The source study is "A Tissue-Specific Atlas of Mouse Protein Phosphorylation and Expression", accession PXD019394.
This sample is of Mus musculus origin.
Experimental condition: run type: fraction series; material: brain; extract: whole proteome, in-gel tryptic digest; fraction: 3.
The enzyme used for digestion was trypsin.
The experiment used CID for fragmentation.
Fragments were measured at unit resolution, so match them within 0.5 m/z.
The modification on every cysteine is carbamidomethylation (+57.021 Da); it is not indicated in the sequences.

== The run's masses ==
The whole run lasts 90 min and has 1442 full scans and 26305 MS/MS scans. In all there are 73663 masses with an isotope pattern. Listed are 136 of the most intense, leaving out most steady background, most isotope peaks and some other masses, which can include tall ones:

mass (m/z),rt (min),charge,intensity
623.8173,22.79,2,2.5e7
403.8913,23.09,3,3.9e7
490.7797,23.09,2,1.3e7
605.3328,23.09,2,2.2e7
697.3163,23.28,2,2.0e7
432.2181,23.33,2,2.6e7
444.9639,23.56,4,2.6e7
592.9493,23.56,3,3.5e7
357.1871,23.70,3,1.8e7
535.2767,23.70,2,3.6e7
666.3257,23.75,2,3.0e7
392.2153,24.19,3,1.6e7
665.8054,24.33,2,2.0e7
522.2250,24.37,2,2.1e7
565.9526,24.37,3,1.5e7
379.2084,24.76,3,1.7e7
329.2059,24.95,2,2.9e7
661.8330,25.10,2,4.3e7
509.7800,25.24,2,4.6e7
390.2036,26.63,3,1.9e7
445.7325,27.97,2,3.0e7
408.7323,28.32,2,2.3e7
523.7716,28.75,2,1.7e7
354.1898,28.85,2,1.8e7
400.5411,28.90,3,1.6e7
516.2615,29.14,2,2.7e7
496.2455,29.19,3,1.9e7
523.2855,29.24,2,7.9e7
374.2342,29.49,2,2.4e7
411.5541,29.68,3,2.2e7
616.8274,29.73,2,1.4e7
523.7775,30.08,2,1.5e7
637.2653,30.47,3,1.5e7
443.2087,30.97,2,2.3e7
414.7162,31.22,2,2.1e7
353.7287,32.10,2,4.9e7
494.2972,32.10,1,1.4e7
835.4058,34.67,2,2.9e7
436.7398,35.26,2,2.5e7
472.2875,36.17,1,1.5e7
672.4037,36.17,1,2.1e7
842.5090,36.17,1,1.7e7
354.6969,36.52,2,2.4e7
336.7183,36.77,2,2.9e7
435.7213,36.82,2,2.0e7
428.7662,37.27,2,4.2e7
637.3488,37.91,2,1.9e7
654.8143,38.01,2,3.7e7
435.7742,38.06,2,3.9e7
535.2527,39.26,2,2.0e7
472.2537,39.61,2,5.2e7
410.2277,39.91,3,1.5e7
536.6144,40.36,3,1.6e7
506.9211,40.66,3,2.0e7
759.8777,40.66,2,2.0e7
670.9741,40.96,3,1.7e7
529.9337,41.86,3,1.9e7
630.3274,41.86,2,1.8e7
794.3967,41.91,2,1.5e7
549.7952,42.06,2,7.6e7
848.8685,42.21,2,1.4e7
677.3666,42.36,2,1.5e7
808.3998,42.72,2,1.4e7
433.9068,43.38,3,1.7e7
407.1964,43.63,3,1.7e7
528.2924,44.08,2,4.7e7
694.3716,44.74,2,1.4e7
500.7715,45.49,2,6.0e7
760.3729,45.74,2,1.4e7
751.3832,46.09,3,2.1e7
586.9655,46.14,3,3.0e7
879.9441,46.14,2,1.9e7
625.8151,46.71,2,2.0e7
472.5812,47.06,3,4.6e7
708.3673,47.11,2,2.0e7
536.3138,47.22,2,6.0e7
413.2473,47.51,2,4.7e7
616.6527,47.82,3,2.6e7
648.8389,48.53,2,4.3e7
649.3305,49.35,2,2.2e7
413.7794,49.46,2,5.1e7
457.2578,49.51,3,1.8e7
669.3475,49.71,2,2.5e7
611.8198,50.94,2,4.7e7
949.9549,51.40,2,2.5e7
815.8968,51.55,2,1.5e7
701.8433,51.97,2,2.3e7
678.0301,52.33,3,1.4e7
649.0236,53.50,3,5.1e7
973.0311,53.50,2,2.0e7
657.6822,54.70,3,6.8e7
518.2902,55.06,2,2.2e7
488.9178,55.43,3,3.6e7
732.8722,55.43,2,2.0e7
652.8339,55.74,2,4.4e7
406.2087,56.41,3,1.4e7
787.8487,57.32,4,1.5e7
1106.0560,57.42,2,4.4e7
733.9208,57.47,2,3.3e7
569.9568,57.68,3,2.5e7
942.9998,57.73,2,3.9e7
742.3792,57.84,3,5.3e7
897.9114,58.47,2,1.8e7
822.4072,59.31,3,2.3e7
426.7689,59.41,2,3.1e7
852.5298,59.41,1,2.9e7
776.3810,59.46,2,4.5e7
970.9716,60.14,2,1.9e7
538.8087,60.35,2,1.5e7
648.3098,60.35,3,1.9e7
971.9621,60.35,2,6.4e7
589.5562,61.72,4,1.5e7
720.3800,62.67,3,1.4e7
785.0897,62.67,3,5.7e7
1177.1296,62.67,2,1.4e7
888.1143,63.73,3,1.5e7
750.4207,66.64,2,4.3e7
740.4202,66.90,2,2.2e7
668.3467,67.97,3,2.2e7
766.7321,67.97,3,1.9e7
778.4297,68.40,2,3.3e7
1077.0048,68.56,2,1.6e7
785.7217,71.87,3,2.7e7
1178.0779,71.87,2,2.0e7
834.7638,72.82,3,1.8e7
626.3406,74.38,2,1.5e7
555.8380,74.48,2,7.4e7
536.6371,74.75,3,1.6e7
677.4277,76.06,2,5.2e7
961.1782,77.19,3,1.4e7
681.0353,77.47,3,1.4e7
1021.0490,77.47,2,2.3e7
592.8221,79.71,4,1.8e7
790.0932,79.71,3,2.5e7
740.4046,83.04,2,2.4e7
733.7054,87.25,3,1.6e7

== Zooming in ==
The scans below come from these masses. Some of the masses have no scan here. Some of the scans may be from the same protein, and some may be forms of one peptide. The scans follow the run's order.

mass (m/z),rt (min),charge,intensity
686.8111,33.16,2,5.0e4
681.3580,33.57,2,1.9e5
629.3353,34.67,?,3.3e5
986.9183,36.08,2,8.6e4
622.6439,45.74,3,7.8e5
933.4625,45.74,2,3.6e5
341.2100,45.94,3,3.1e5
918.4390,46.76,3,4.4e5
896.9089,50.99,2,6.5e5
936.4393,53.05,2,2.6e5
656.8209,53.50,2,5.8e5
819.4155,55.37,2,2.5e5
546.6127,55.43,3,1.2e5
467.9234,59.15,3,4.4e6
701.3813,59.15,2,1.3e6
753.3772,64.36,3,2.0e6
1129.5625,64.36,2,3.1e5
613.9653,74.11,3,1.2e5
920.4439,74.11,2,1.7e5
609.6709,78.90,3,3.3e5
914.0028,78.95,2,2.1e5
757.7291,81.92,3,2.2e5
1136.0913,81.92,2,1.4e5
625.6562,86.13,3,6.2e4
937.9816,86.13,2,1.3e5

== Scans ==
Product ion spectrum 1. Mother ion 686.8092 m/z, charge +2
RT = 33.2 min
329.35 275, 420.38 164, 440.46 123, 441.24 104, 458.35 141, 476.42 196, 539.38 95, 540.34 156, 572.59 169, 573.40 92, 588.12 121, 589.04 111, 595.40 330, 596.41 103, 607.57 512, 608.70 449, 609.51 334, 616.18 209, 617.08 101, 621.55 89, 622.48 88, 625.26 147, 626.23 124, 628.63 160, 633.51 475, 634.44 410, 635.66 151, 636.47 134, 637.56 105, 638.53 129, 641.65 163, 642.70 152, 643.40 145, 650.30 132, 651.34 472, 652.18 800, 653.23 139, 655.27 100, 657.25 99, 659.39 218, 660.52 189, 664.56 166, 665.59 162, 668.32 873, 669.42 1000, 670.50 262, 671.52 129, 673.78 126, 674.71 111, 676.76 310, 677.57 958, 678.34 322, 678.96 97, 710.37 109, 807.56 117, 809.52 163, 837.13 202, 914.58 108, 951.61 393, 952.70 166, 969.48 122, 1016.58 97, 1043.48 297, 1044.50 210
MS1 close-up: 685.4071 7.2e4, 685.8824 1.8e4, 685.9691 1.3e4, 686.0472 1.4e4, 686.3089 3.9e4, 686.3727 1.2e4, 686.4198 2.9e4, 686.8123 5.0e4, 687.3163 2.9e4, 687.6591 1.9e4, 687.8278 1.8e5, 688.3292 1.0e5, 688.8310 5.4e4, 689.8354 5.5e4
Best hit: TGPFCVDHEPGR at M+1
Estimated confidence: very strong
From: E3 ubiquitin-protein ligase UBR1 (Ubr1, O70481)
Fragment matches:
y_3: 329.35
y_4: 458.35
y_5: 595.40
y_5 isotope: 596.41
y_10(2+): 607.57
precursor-H2O(2+): 677.57
y_6: 710.37
y_7: 809.52
b_8: 914.58
y_8: 969.48
b_9: 1043.48
b_9 isotope: 1044.50

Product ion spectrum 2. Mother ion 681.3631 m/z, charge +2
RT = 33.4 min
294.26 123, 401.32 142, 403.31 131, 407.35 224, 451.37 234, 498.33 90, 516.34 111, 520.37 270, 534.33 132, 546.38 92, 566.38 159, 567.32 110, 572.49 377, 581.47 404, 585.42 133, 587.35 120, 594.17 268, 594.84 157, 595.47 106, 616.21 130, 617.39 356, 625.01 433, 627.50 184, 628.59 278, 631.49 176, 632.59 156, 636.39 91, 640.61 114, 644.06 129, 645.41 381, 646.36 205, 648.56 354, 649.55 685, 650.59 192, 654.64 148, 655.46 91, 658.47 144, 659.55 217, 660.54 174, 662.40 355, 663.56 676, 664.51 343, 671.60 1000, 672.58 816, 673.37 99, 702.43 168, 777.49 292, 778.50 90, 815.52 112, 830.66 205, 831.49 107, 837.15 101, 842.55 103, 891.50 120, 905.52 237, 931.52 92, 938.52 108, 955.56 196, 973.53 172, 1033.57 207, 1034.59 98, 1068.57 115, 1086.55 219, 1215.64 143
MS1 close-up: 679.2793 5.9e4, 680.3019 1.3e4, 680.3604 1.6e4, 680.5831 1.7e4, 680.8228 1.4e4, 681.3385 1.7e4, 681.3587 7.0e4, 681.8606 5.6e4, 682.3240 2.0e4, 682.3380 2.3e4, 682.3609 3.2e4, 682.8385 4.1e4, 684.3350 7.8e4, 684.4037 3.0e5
Best hit: ISQQQEQLLM[Oxidation]K
Estimated confidence: strong
From: Calmodulin-regulated spectrin-associated protein 1 (Camsap1, A2AHC3)
Fragment matches:
y_2: 294.26
y_3: 407.35
y_4: 520.37
y_9(2+): 581.47
b_5: 585.42
y_10(2+): 625.01
y_5: 648.56
y_6: 777.49
y_6 isotope: 778.50
b_7: 842.55
y_7: 905.52
b_8-NH3: 938.52
b_8: 955.56
y_8: 1033.57
y_8 isotope: 1034.59
b_9: 1068.57
b_10: 1215.64

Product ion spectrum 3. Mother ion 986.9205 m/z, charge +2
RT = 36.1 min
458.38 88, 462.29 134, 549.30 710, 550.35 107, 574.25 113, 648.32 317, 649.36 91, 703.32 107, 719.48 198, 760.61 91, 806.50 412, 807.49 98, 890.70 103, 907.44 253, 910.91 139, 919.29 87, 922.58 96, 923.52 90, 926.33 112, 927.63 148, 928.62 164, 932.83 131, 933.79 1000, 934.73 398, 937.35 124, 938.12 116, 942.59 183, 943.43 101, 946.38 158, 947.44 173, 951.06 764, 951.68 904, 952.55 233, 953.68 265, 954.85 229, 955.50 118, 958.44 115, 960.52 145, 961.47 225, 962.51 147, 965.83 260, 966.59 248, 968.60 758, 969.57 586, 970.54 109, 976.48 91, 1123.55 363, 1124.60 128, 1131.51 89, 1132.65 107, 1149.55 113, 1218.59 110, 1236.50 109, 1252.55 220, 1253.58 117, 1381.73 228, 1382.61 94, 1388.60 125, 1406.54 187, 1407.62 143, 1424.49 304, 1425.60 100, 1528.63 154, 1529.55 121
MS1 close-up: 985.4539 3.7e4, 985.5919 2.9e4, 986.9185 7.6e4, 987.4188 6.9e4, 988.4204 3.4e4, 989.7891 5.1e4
Best hit: EDSIM[Oxidation]EEESTSAVSEASR
Estimated confidence: very strong
From: E3 ubiquitin-protein ligase UBR1 (Ubr1, O70481)
Fragment matches:
y_4: 462.29
y_5: 549.30
y_5 isotope: 550.35
b_5-H2O: 574.25
y_6: 648.32
y_6 isotope: 649.36
b_6-H2O: 703.32
y_7: 719.48
y_8: 806.50
y_8 isotope: 807.49
y_9: 907.44
y_17(2+): 922.58
b_8-H2O: 961.47
b_8-H2O isotope: 962.51
y_10-H2O: 976.48
y_11: 1123.55
y_11 isotope: 1124.60
b_10-H2O: 1149.55
b_11-H2O: 1236.50
y_12: 1252.55
y_12 isotope: 1253.58
y_13: 1381.73
y_13 isotope: 1382.61
b_13-H2O: 1406.54
b_13-H2O isotope: 1407.62
b_13: 1424.49
b_13 isotope: 1425.60
y_14: 1528.63
y_14 isotope: 1529.55

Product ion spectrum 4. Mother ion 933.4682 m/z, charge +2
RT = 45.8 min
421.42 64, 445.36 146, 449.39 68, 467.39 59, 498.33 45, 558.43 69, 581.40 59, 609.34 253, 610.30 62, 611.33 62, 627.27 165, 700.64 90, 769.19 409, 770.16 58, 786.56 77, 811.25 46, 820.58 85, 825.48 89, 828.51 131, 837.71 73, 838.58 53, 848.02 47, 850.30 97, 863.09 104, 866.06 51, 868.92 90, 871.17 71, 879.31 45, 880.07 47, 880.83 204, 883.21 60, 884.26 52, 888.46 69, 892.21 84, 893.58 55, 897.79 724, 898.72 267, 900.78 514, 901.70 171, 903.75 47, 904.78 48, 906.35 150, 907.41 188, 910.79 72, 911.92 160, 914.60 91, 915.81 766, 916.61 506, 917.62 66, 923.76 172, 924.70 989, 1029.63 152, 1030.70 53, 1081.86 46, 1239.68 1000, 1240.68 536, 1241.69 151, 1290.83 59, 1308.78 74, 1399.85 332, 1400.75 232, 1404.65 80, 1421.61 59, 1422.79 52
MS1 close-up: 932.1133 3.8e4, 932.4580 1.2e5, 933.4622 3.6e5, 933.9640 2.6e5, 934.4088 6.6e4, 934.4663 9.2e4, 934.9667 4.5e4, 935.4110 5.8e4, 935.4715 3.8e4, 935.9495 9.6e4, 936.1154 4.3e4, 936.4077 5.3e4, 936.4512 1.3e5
Best hit: ESLHCPLNEEVIAQAR
Estimated confidence: strong
From: E3 ubiquitin-protein ligase UBR1 (Ubr1, O70481)
Fragment matches:
y_4: 445.36
b_4-H2O: 449.39
b_4: 467.39
y_5: 558.43
b_5-H2O: 609.34
b_5-H2O isotope: 610.30
b_5: 627.27
y_12(2+): 700.64
y_13(2+): 769.19
y_7: 786.56
y_14(2+): 825.48
y_15(2+): 868.92
y_8: 915.81
precursor-H2O(2+): 924.70
y_9: 1029.63
y_9 isotope: 1030.70
y_11: 1239.68
y_11 isotope: 1240.68
b_11-H2O: 1290.83
b_11: 1308.78
y_12: 1399.85
y_12 isotope: 1400.75
b_12-NH3: 1404.65
b_12: 1421.61
b_12 isotope: 1422.79

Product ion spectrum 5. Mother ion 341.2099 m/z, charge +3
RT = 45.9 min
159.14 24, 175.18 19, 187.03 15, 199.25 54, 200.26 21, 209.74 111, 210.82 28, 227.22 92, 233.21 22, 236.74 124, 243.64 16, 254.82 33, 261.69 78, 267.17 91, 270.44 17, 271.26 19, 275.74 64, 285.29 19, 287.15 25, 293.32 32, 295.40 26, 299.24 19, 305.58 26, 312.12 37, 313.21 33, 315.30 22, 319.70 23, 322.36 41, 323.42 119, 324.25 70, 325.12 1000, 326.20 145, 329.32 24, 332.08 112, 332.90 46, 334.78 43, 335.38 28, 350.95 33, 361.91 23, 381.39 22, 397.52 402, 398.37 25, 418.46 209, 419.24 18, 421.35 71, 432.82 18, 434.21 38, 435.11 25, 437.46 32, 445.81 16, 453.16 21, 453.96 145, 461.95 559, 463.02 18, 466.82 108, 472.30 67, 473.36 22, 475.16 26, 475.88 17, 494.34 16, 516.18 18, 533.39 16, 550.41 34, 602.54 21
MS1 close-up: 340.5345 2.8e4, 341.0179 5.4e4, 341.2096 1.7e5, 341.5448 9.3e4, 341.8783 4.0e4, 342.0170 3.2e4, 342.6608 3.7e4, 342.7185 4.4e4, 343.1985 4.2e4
Best hit: VSIHLPISR
Estimated confidence: weak
Also possible: VSIHLPLSR - weak
From: E3 ubiquitin-protein ligase UBR1 (Ubr1, O70481) (or a close relative)
Fragment matches, assuming the first:
a_2: 159.14
y_4(2+): 236.74
y_7(2+): 418.46
y_8(2+): 461.95
y_4: 472.30
y_4 isotope: 473.36
b_5: 550.41

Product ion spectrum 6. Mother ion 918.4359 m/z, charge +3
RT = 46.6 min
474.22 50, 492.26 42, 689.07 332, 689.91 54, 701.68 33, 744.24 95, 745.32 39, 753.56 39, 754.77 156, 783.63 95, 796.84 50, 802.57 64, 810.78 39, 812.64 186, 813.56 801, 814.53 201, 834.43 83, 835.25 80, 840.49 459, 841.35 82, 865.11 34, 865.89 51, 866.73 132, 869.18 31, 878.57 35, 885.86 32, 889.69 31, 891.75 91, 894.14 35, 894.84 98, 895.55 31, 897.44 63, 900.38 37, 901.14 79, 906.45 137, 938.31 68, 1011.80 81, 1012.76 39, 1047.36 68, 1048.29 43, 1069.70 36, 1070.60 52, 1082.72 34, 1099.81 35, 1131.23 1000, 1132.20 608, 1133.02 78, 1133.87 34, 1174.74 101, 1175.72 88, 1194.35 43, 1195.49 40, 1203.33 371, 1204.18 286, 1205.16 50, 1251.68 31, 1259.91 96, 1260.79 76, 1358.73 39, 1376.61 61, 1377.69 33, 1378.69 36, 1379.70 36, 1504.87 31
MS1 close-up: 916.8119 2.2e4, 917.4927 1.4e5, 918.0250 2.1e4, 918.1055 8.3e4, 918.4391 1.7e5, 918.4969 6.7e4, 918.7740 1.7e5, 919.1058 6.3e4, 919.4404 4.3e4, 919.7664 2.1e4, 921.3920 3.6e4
Best hit: SFLGSPAAM[Oxidation]SPADQPPSTQ[Deamidated]PLAEGSHR
Estimated confidence: weak
Also possible: SFLGSPAAM[Oxidation]SPADQ[Deamidated]PPSTQPLAEGSHR - very weak
From: Calmodulin-regulated spectrin-associated protein 1 (Camsap1, A2AHC3)
Fragment matches, assuming the first:
b_5-H2O: 474.22
b_5: 492.26
b_14(2+): 689.07
y_14(2+): 753.56
y_22(3+): 754.77
y_25(3+): 840.49
y_8: 866.73
b_9: 878.57
y_17(2+): 894.84
y_19(2+): 1011.80
y_22(2+): 1131.23
y_23(2+): 1174.74
y_24(2+): 1203.33
y_25(2+): 1259.91
b_14: 1376.61

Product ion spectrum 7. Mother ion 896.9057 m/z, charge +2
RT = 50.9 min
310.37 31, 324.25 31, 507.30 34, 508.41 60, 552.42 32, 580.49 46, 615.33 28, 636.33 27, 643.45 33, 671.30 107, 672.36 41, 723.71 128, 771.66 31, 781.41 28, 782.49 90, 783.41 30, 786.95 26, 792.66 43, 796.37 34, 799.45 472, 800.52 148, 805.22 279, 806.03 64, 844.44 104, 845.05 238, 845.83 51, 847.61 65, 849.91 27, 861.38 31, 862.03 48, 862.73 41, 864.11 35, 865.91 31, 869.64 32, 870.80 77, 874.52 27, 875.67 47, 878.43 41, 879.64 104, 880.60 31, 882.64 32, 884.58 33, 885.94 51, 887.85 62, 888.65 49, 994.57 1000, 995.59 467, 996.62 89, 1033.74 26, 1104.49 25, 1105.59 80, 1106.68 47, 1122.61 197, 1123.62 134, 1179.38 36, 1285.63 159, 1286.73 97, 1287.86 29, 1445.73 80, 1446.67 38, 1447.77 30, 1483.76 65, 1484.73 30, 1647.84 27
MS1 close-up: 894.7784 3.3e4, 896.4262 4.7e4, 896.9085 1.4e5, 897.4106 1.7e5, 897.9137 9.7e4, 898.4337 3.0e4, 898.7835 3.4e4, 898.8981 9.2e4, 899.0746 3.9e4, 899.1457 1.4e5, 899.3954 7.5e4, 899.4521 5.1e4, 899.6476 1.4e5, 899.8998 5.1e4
Best hit: ALYCYQPDTEEIYK
Estimated confidence: very strong
From: Calmodulin-regulated spectrin-associated protein 1 (Camsap1, A2AHC3)
Fragment matches:
y_2: 310.37
b_4: 508.41
y_4: 552.42
b_5: 671.30
b_5 isotope: 672.36
y_11(2+): 723.71
b_6-H2O: 781.41
y_6: 782.49
y_6 isotope: 783.41
b_6: 799.45
b_6 isotope: 800.52
y_12(2+): 805.22
b_7-H2O: 878.43
y_7-H2O or b_7-NH3: 879.64
y_8: 994.57
y_8 isotope: 995.59
y_9-NH3: 1105.59
y_9-NH3 isotope: 1106.68
y_9: 1122.61
y_9 isotope: 1123.62
y_10: 1285.63
y_10 isotope: 1286.73
y_11: 1445.73
y_11 isotope: 1446.67
b_12: 1483.76
b_12 isotope: 1484.73

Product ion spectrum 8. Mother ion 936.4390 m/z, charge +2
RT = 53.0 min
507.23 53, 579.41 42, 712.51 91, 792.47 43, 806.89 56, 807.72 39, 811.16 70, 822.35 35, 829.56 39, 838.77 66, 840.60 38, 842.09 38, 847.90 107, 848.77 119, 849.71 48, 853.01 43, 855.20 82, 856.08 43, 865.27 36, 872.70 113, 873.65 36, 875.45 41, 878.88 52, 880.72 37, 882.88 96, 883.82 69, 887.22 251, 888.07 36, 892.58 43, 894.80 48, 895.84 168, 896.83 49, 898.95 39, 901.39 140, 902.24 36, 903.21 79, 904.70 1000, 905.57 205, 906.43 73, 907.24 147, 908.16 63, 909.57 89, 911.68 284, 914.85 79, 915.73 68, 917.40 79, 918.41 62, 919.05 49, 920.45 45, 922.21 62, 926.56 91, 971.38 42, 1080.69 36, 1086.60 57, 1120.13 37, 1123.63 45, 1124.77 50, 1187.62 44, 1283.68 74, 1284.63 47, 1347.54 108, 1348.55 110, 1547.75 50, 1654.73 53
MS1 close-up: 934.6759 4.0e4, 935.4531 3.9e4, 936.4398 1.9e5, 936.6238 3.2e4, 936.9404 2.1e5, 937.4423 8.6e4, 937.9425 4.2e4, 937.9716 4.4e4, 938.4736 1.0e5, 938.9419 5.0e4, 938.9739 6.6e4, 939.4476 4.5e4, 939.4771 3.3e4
Best hit: VPQSICTM[Oxidation]FNVM[Oxidation]VDAK
Estimated confidence: strong
From: Calcium-dependent secretion activator 1 (Cadps, Q80TJ1)
Fragment matches:
b_5-H2O: 507.23
y_5: 579.41
y_7: 792.47
y_15(2+): 887.22
y_9: 1086.60
y_10: 1187.62
y_11: 1347.54
y_11 isotope: 1348.55
y_13: 1547.75
b_14: 1654.73

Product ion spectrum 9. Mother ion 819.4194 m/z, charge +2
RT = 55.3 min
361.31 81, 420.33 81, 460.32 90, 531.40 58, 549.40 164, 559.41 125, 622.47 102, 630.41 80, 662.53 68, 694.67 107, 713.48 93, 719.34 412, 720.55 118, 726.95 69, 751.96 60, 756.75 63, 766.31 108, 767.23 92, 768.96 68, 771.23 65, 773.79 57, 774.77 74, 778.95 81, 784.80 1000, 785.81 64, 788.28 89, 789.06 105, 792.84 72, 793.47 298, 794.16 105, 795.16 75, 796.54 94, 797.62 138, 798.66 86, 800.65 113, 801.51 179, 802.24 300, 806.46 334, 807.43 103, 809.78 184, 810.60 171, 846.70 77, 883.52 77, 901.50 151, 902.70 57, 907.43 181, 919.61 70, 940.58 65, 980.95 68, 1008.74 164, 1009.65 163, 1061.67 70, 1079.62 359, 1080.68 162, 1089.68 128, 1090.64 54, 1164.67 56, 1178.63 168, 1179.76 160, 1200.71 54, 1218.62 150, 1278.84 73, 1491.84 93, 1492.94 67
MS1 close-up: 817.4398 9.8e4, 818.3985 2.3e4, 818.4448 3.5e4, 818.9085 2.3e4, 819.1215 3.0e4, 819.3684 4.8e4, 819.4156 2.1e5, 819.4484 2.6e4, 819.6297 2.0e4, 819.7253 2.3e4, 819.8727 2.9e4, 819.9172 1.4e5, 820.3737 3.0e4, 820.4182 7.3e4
Best hit: SCLVVATTSGLECIK
Estimated confidence: very strong
From: a variant or close relative of E3 ubiquitin-protein ligase UBR1 (Ubr1, O70481)
Fragment matches:
b_3: 361.31
y_3: 420.33
b_4: 460.32
y_4: 549.40
b_5: 559.41
b_6: 630.41
y_5: 662.53
b_7-H2O: 713.48
y_6: 719.34
y_7: 806.46
y_7 isotope: 807.43
b_9-H2O: 901.50
y_8: 907.43
b_9: 919.61
y_9: 1008.74
y_10: 1079.62
y_10 isotope: 1080.68
b_11: 1089.68
b_11 isotope: 1090.64
y_11: 1178.63
b_12-H2O: 1200.71
b_12: 1218.62
b_14: 1491.84
b_14 isotope: 1492.94

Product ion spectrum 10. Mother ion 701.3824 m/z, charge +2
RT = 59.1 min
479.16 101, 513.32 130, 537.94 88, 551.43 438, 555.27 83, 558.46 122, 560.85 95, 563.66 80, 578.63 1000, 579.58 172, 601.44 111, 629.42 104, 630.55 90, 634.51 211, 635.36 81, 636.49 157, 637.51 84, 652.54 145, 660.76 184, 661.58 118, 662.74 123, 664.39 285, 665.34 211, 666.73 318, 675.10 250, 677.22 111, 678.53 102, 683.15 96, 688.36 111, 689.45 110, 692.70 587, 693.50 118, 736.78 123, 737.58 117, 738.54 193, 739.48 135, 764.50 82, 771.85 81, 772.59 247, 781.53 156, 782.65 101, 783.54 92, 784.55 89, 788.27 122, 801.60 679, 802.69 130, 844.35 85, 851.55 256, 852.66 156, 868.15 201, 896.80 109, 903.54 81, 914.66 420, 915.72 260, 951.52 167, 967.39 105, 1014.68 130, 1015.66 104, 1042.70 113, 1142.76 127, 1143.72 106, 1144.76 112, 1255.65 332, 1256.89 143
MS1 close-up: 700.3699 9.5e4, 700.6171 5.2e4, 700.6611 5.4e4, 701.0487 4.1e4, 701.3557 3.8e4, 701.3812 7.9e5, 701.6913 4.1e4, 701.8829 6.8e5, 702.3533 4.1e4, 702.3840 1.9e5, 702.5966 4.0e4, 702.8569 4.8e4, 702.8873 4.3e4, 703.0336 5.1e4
Best hit: MDLQLHIYQLK
Estimated confidence: very strong
From: Calcium-dependent secretion activator 1 (Cadps, Q80TJ1)
Fragment matches:
y_4: 551.43
b_9-NH3(2+): 563.66
y_9(2+): 578.63
b_5: 601.44
y_5: 664.39
precursor-H2O(2+): 692.70
b_6: 738.54
y_6: 801.60
y_6 isotope: 802.69
b_7: 851.55
b_7 isotope: 852.66
y_7: 914.66
y_7 isotope: 915.72
b_8: 1014.68
b_8 isotope: 1015.66
y_8: 1042.70
b_9: 1142.76
b_9 isotope: 1143.72
b_10: 1255.65

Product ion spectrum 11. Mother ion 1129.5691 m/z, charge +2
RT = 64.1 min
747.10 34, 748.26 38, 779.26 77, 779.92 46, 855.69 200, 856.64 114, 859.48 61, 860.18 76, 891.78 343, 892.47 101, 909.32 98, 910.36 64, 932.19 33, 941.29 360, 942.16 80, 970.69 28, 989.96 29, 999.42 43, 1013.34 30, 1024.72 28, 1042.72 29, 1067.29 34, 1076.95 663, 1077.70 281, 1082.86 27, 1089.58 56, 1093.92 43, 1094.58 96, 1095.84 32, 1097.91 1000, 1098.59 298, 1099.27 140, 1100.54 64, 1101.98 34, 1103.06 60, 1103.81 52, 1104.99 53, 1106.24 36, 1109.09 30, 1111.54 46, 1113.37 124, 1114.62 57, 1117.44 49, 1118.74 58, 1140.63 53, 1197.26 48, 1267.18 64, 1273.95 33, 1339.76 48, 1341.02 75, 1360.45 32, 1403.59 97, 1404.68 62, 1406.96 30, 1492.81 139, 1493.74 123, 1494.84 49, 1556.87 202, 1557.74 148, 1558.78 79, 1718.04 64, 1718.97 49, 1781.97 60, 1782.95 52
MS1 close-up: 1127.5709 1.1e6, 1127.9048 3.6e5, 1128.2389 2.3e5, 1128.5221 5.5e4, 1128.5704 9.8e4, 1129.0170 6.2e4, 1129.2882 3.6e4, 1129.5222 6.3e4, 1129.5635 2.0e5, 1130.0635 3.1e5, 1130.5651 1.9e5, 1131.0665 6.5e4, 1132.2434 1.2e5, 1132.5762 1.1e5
Best hit: YVDVPKPGM[Oxidation]DVADAYVTFVR
Estimated confidence: strong
From: Calcium-dependent secretion activator 1 (Cadps, Q80TJ1)
Fragment matches:
y_7: 855.69
y_16(2+): 891.78
y_17(2+): 941.29
y_8: 970.69
y_9-NH3: 1024.72
b_10-H2O: 1100.54
b_10: 1118.74
y_10: 1140.63
b_13: 1403.59
b_13 isotope: 1404.68
y_14: 1556.87
y_14 isotope: 1557.74
y_16: 1781.97
y_16 isotope: 1782.95

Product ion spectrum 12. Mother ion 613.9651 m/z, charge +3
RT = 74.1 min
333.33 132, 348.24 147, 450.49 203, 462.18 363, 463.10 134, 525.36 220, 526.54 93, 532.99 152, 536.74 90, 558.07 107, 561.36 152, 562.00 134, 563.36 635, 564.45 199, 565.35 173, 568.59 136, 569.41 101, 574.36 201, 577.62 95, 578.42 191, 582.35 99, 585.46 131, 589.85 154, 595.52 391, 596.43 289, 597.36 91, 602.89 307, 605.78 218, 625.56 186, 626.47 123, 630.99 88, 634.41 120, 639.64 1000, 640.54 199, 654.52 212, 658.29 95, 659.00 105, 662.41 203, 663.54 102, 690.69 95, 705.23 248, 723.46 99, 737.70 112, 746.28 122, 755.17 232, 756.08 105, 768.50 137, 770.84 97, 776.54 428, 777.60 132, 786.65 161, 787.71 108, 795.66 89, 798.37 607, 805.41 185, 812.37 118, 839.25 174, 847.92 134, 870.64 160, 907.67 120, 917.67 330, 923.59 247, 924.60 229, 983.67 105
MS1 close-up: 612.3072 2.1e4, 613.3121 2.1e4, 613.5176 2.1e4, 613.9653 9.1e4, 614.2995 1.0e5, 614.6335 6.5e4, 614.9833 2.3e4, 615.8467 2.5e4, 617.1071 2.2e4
Best hit: VPQSICTMFNVMVDAK
Estimated confidence: very strong
From: Calcium-dependent secretion activator 1 (Cadps, Q80TJ1)
Fragment matches:
y_3: 333.33
y_8(2+): 462.18
b_5: 525.36
b_5 isotope: 526.54
b_9(2+): 532.99
y_5: 563.36
y_5 isotope: 564.45
y_10(2+): 578.42
b_10(2+): 589.85
b_11(2+): 639.64
y_11(2+): 658.29
y_6: 662.41
y_6 isotope: 663.54
b_7-H2O: 768.50
y_7: 776.54
y_7 isotope: 777.60
y_8: 923.59

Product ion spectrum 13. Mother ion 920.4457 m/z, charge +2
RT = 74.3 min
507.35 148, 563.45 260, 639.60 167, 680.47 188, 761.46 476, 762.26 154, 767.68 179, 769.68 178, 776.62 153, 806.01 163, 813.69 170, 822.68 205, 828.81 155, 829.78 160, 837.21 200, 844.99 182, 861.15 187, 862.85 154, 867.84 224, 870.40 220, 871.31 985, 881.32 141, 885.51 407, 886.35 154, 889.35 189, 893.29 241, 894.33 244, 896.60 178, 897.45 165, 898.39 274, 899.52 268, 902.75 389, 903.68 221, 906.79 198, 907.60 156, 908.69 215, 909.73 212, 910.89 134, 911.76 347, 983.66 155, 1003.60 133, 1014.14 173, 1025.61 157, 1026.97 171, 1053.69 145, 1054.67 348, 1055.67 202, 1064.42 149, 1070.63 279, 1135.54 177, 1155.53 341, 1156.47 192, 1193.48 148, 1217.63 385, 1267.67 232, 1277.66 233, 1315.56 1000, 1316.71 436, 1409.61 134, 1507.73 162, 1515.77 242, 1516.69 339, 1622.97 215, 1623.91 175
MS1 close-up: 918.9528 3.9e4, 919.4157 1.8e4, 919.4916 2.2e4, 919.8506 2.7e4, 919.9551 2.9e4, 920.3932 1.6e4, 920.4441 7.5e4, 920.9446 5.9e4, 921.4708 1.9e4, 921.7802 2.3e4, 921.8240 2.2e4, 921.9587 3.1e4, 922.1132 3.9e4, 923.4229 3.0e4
Compared with scan 8, this peptide measures about 31.99 Da lighter. Moved by the same mass: scan 8's b_14 to 1622.97, y_9 to 1054.67, y_10 to 1155.53, y_11 to 1315.56, y_13 to 1515.77.
Best hit: VPQSICTMFNVMVDAK
Estimated confidence: very strong
From: Calcium-dependent secretion activator 1 (Cadps, Q80TJ1)
Fragment matches:
b_5-H2O: 507.35
y_5: 563.45
y_7: 776.62
y_14(2+): 822.68
y_15(2+): 871.31
precursor-H2O(2+): 911.76
y_9: 1054.67
y_9 isotope: 1055.67
b_9: 1064.42
y_10: 1155.53
y_10 isotope: 1156.47
b_11: 1277.66
y_11: 1315.56
y_11 isotope: 1316.71
b_13: 1507.73
y_13: 1515.77
b_14: 1622.97
b_14 isotope: 1623.91

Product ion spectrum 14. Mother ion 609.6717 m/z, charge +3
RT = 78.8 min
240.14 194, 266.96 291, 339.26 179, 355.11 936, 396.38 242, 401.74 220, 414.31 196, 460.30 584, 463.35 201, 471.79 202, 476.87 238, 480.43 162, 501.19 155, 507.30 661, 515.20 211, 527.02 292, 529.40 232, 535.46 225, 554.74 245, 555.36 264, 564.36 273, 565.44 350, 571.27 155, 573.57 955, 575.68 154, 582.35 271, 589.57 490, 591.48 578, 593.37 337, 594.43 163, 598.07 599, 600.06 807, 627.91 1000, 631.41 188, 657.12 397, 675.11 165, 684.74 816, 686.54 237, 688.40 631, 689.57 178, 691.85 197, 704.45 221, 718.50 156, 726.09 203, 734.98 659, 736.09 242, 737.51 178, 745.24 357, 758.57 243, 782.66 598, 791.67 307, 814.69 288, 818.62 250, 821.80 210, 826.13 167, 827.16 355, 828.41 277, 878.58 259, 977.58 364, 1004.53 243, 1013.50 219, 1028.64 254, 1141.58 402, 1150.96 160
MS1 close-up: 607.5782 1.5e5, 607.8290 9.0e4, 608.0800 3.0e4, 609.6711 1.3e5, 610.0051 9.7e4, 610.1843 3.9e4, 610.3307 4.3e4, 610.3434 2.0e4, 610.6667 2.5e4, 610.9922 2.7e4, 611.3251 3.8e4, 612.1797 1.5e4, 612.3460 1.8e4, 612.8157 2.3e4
Best hit: INSENAEALAQLLTLAR
Estimated confidence: strong
From: E3 ubiquitin-protein ligase UBR1 (Ubr1, O70481)
Fragment matches:
y_4: 460.30
b_9(2+): 471.79
b_10(2+): 507.30
y_10(2+): 535.46
y_5-H2O: 555.36
b_11(2+): 571.27
y_5: 573.57
y_11(2+): 600.06
b_12(2+): 627.91
b_13(2+): 684.74
y_6: 686.54
b_14-H2O(2+): 726.09
b_14(2+): 734.98
b_7: 758.57
b_15-H2O(2+): 782.66
b_15(2+): 791.67
y_7: 814.69
b_16(2+): 827.16
b_10: 1013.50
b_11: 1141.58

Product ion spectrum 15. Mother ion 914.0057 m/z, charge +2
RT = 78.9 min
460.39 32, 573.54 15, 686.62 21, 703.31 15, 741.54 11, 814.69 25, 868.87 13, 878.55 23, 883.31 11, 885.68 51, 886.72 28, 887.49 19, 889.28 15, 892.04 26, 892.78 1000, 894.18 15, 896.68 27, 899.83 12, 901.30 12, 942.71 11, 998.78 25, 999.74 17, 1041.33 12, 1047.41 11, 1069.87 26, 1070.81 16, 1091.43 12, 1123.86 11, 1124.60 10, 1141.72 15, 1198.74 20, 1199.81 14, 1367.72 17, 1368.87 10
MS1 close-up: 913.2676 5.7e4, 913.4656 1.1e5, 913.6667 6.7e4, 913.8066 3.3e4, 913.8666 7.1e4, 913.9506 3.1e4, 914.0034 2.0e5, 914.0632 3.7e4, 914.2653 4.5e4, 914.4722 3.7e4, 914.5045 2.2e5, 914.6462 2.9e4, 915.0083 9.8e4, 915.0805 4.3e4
Same neutral mass as scan 14, at another charge and at about the same time. The peaks in common include scan 14's b_11, y_4, y_5, y_6 and y_7.
Best hit: INSENAEALAQLLTLAR
Estimated confidence: strong
From: E3 ubiquitin-protein ligase UBR1 (Ubr1, O70481)
Fragment matches:
y_4: 460.39
y_5: 573.54
y_6: 686.62
y_7: 814.69
y_8: 885.68
y_8 isotope: 886.72
y_9: 998.78
y_9 isotope: 999.74
y_10: 1069.87
y_10 isotope: 1070.81
b_11: 1141.72

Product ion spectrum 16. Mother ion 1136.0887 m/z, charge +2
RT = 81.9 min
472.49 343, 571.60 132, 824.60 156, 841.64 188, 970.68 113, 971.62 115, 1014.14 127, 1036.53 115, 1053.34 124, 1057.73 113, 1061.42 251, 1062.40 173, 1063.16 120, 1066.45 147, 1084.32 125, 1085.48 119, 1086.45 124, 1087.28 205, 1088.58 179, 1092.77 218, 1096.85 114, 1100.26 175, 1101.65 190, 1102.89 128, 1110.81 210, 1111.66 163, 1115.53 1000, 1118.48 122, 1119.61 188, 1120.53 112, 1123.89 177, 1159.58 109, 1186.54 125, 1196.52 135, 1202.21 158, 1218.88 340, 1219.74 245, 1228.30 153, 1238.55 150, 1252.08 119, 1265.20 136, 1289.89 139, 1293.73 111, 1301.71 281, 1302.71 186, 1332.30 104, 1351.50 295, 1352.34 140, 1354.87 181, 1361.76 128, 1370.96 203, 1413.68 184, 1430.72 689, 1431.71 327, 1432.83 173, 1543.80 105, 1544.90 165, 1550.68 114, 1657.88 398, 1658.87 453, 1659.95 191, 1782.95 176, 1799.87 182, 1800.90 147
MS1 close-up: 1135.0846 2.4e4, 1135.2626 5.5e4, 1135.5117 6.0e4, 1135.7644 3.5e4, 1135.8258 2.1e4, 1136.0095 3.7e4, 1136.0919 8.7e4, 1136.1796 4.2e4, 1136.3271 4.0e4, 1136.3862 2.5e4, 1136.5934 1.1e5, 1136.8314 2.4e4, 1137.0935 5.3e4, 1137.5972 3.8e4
Best hit: SLLSNVNIEDEDEELVAIIR
Estimated confidence: very strong
From: Calmodulin-regulated spectrin-associated protein 1 (Camsap1, A2AHC3)
Fragment matches:
y_4: 472.49
b_8: 841.64
b_9 or y_17-H2O(2+): 970.68
y_9: 1057.73
y_19(2+): 1092.77
y_10 or a_11: 1186.54
y_11: 1301.71
y_11 isotope: 1302.71
y_12-NH3: 1413.68
y_12: 1430.72
y_12 isotope: 1431.71
y_13: 1543.80
y_14: 1657.88
y_14 isotope: 1658.87
b_16-NH3: 1782.95
b_16: 1799.87
b_16 isotope: 1800.90

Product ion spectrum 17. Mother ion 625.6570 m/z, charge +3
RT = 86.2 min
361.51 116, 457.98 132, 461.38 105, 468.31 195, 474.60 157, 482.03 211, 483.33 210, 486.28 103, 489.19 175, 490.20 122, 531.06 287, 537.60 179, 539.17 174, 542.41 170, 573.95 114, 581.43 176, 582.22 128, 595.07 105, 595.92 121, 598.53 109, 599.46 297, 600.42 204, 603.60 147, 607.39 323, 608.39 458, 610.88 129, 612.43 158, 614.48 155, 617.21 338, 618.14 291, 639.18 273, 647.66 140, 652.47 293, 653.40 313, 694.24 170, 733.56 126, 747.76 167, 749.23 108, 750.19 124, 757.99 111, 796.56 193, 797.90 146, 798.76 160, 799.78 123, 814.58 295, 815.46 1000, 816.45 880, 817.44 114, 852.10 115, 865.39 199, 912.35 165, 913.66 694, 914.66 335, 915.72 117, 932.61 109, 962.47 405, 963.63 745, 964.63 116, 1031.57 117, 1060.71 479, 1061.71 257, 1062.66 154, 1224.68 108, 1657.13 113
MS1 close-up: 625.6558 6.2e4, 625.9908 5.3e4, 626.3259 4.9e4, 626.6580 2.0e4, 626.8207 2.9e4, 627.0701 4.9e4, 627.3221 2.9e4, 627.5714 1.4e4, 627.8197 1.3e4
Best hit: N[Deamidated]GLSLISQVFYYQDVK
Estimated confidence: very strong
From: E3 ubiquitin-protein ligase UBR1 (Ubr1, O70481)
Fragment matches:
b_5-H2O: 468.31
y_7(2+): 482.03
b_5: 486.28
b_10(2+): 531.06
b_6-H2O: 581.43
b_6: 599.46
b_11-H2O(2+): 603.60
b_11(2+): 612.43
y_10(2+): 639.18
y_5: 652.47
b_12(2+): 694.24
b_13-H2O(2+): 749.23
b_13(2+): 757.99
b_8-H2O: 796.56
b_8: 814.58
y_6: 815.46
y_14(2+): 852.10
b_15(2+): 865.39
b_9: 913.66
b_9 isotope: 914.66
y_7: 962.47
b_10: 1060.71

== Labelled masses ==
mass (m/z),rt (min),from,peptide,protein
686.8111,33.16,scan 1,TGPFCVDHEPGR at M+1,Ubr1
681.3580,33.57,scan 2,ISQQQEQLLM[Oxidation]K,Camsap1
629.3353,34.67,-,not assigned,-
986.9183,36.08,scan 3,EDSIM[Oxidation]EEESTSAVSEASR,Ubr1
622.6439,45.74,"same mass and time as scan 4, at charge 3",ESLHCPLNEEVIAQAR,Ubr1
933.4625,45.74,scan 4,ESLHCPLNEEVIAQAR,Ubr1
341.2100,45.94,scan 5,VSIHLPISR (I or L uncertain),Ubr1 (or a close relative)
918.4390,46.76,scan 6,SFLGSPAAM[Oxidation]SPADQPPSTQ[Deamidated]PLAEGSHR (site uncertain),Camsap1
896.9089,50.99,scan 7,ALYCYQPDTEEIYK,Camsap1
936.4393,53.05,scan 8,VPQSICTM[Oxidation]FNVM[Oxidation]VDAK,Cadps
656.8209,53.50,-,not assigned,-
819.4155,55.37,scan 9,SCLVVATTSGLECIK,a variant or close relative of Ubr1
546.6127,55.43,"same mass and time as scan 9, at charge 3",SCLVVATTSGLECIK,a variant or close relative of Ubr1
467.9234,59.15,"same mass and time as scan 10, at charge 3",MDLQLHIYQLK,Cadps
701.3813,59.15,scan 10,MDLQLHIYQLK,Cadps
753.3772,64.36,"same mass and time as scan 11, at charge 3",YVDVPKPGM[Oxidation]DVADAYVTFVR,Cadps
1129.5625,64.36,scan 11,YVDVPKPGM[Oxidation]DVADAYVTFVR,Cadps
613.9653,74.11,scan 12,VPQSICTMFNVMVDAK,Cadps
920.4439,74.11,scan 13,VPQSICTMFNVMVDAK,Cadps
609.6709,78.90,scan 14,INSENAEALAQLLTLAR,Ubr1
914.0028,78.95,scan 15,INSENAEALAQLLTLAR,Ubr1
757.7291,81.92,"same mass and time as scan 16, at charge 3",SLLSNVNIEDEDEELVAIIR,Camsap1
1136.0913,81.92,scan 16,SLLSNVNIEDEDEELVAIIR,Camsap1
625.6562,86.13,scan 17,N[Deamidated]GLSLISQVFYYQDVK,Ubr1
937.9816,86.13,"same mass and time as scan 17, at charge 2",N[Deamidated]GLSLISQVFYYQDVK,Ubr1

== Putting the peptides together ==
- Scans 1, 3, 4, 5, 9, 14, 15 and 17: 7 peptides of E3 ubiquitin-protein ligase UBR1 (Ubr1, O70481) or of its close relatives.
- Scans 2, 6, 7 and 16: 4 peptides of Calmodulin-regulated spectrin-associated protein 1 (Camsap1, A2AHC3). These scans cover residues 370-396, 527-546, 1030-1040 and 1504-1517 of its 1581 residues.
- Scans 8, 10, 11, 12 and 13: 3 peptides of Calcium-dependent secretion activator 1 (Cadps, Q80TJ1). These scans cover residues 1132-1147, 1221-1240 and 1279-1289 of its 1355 residues.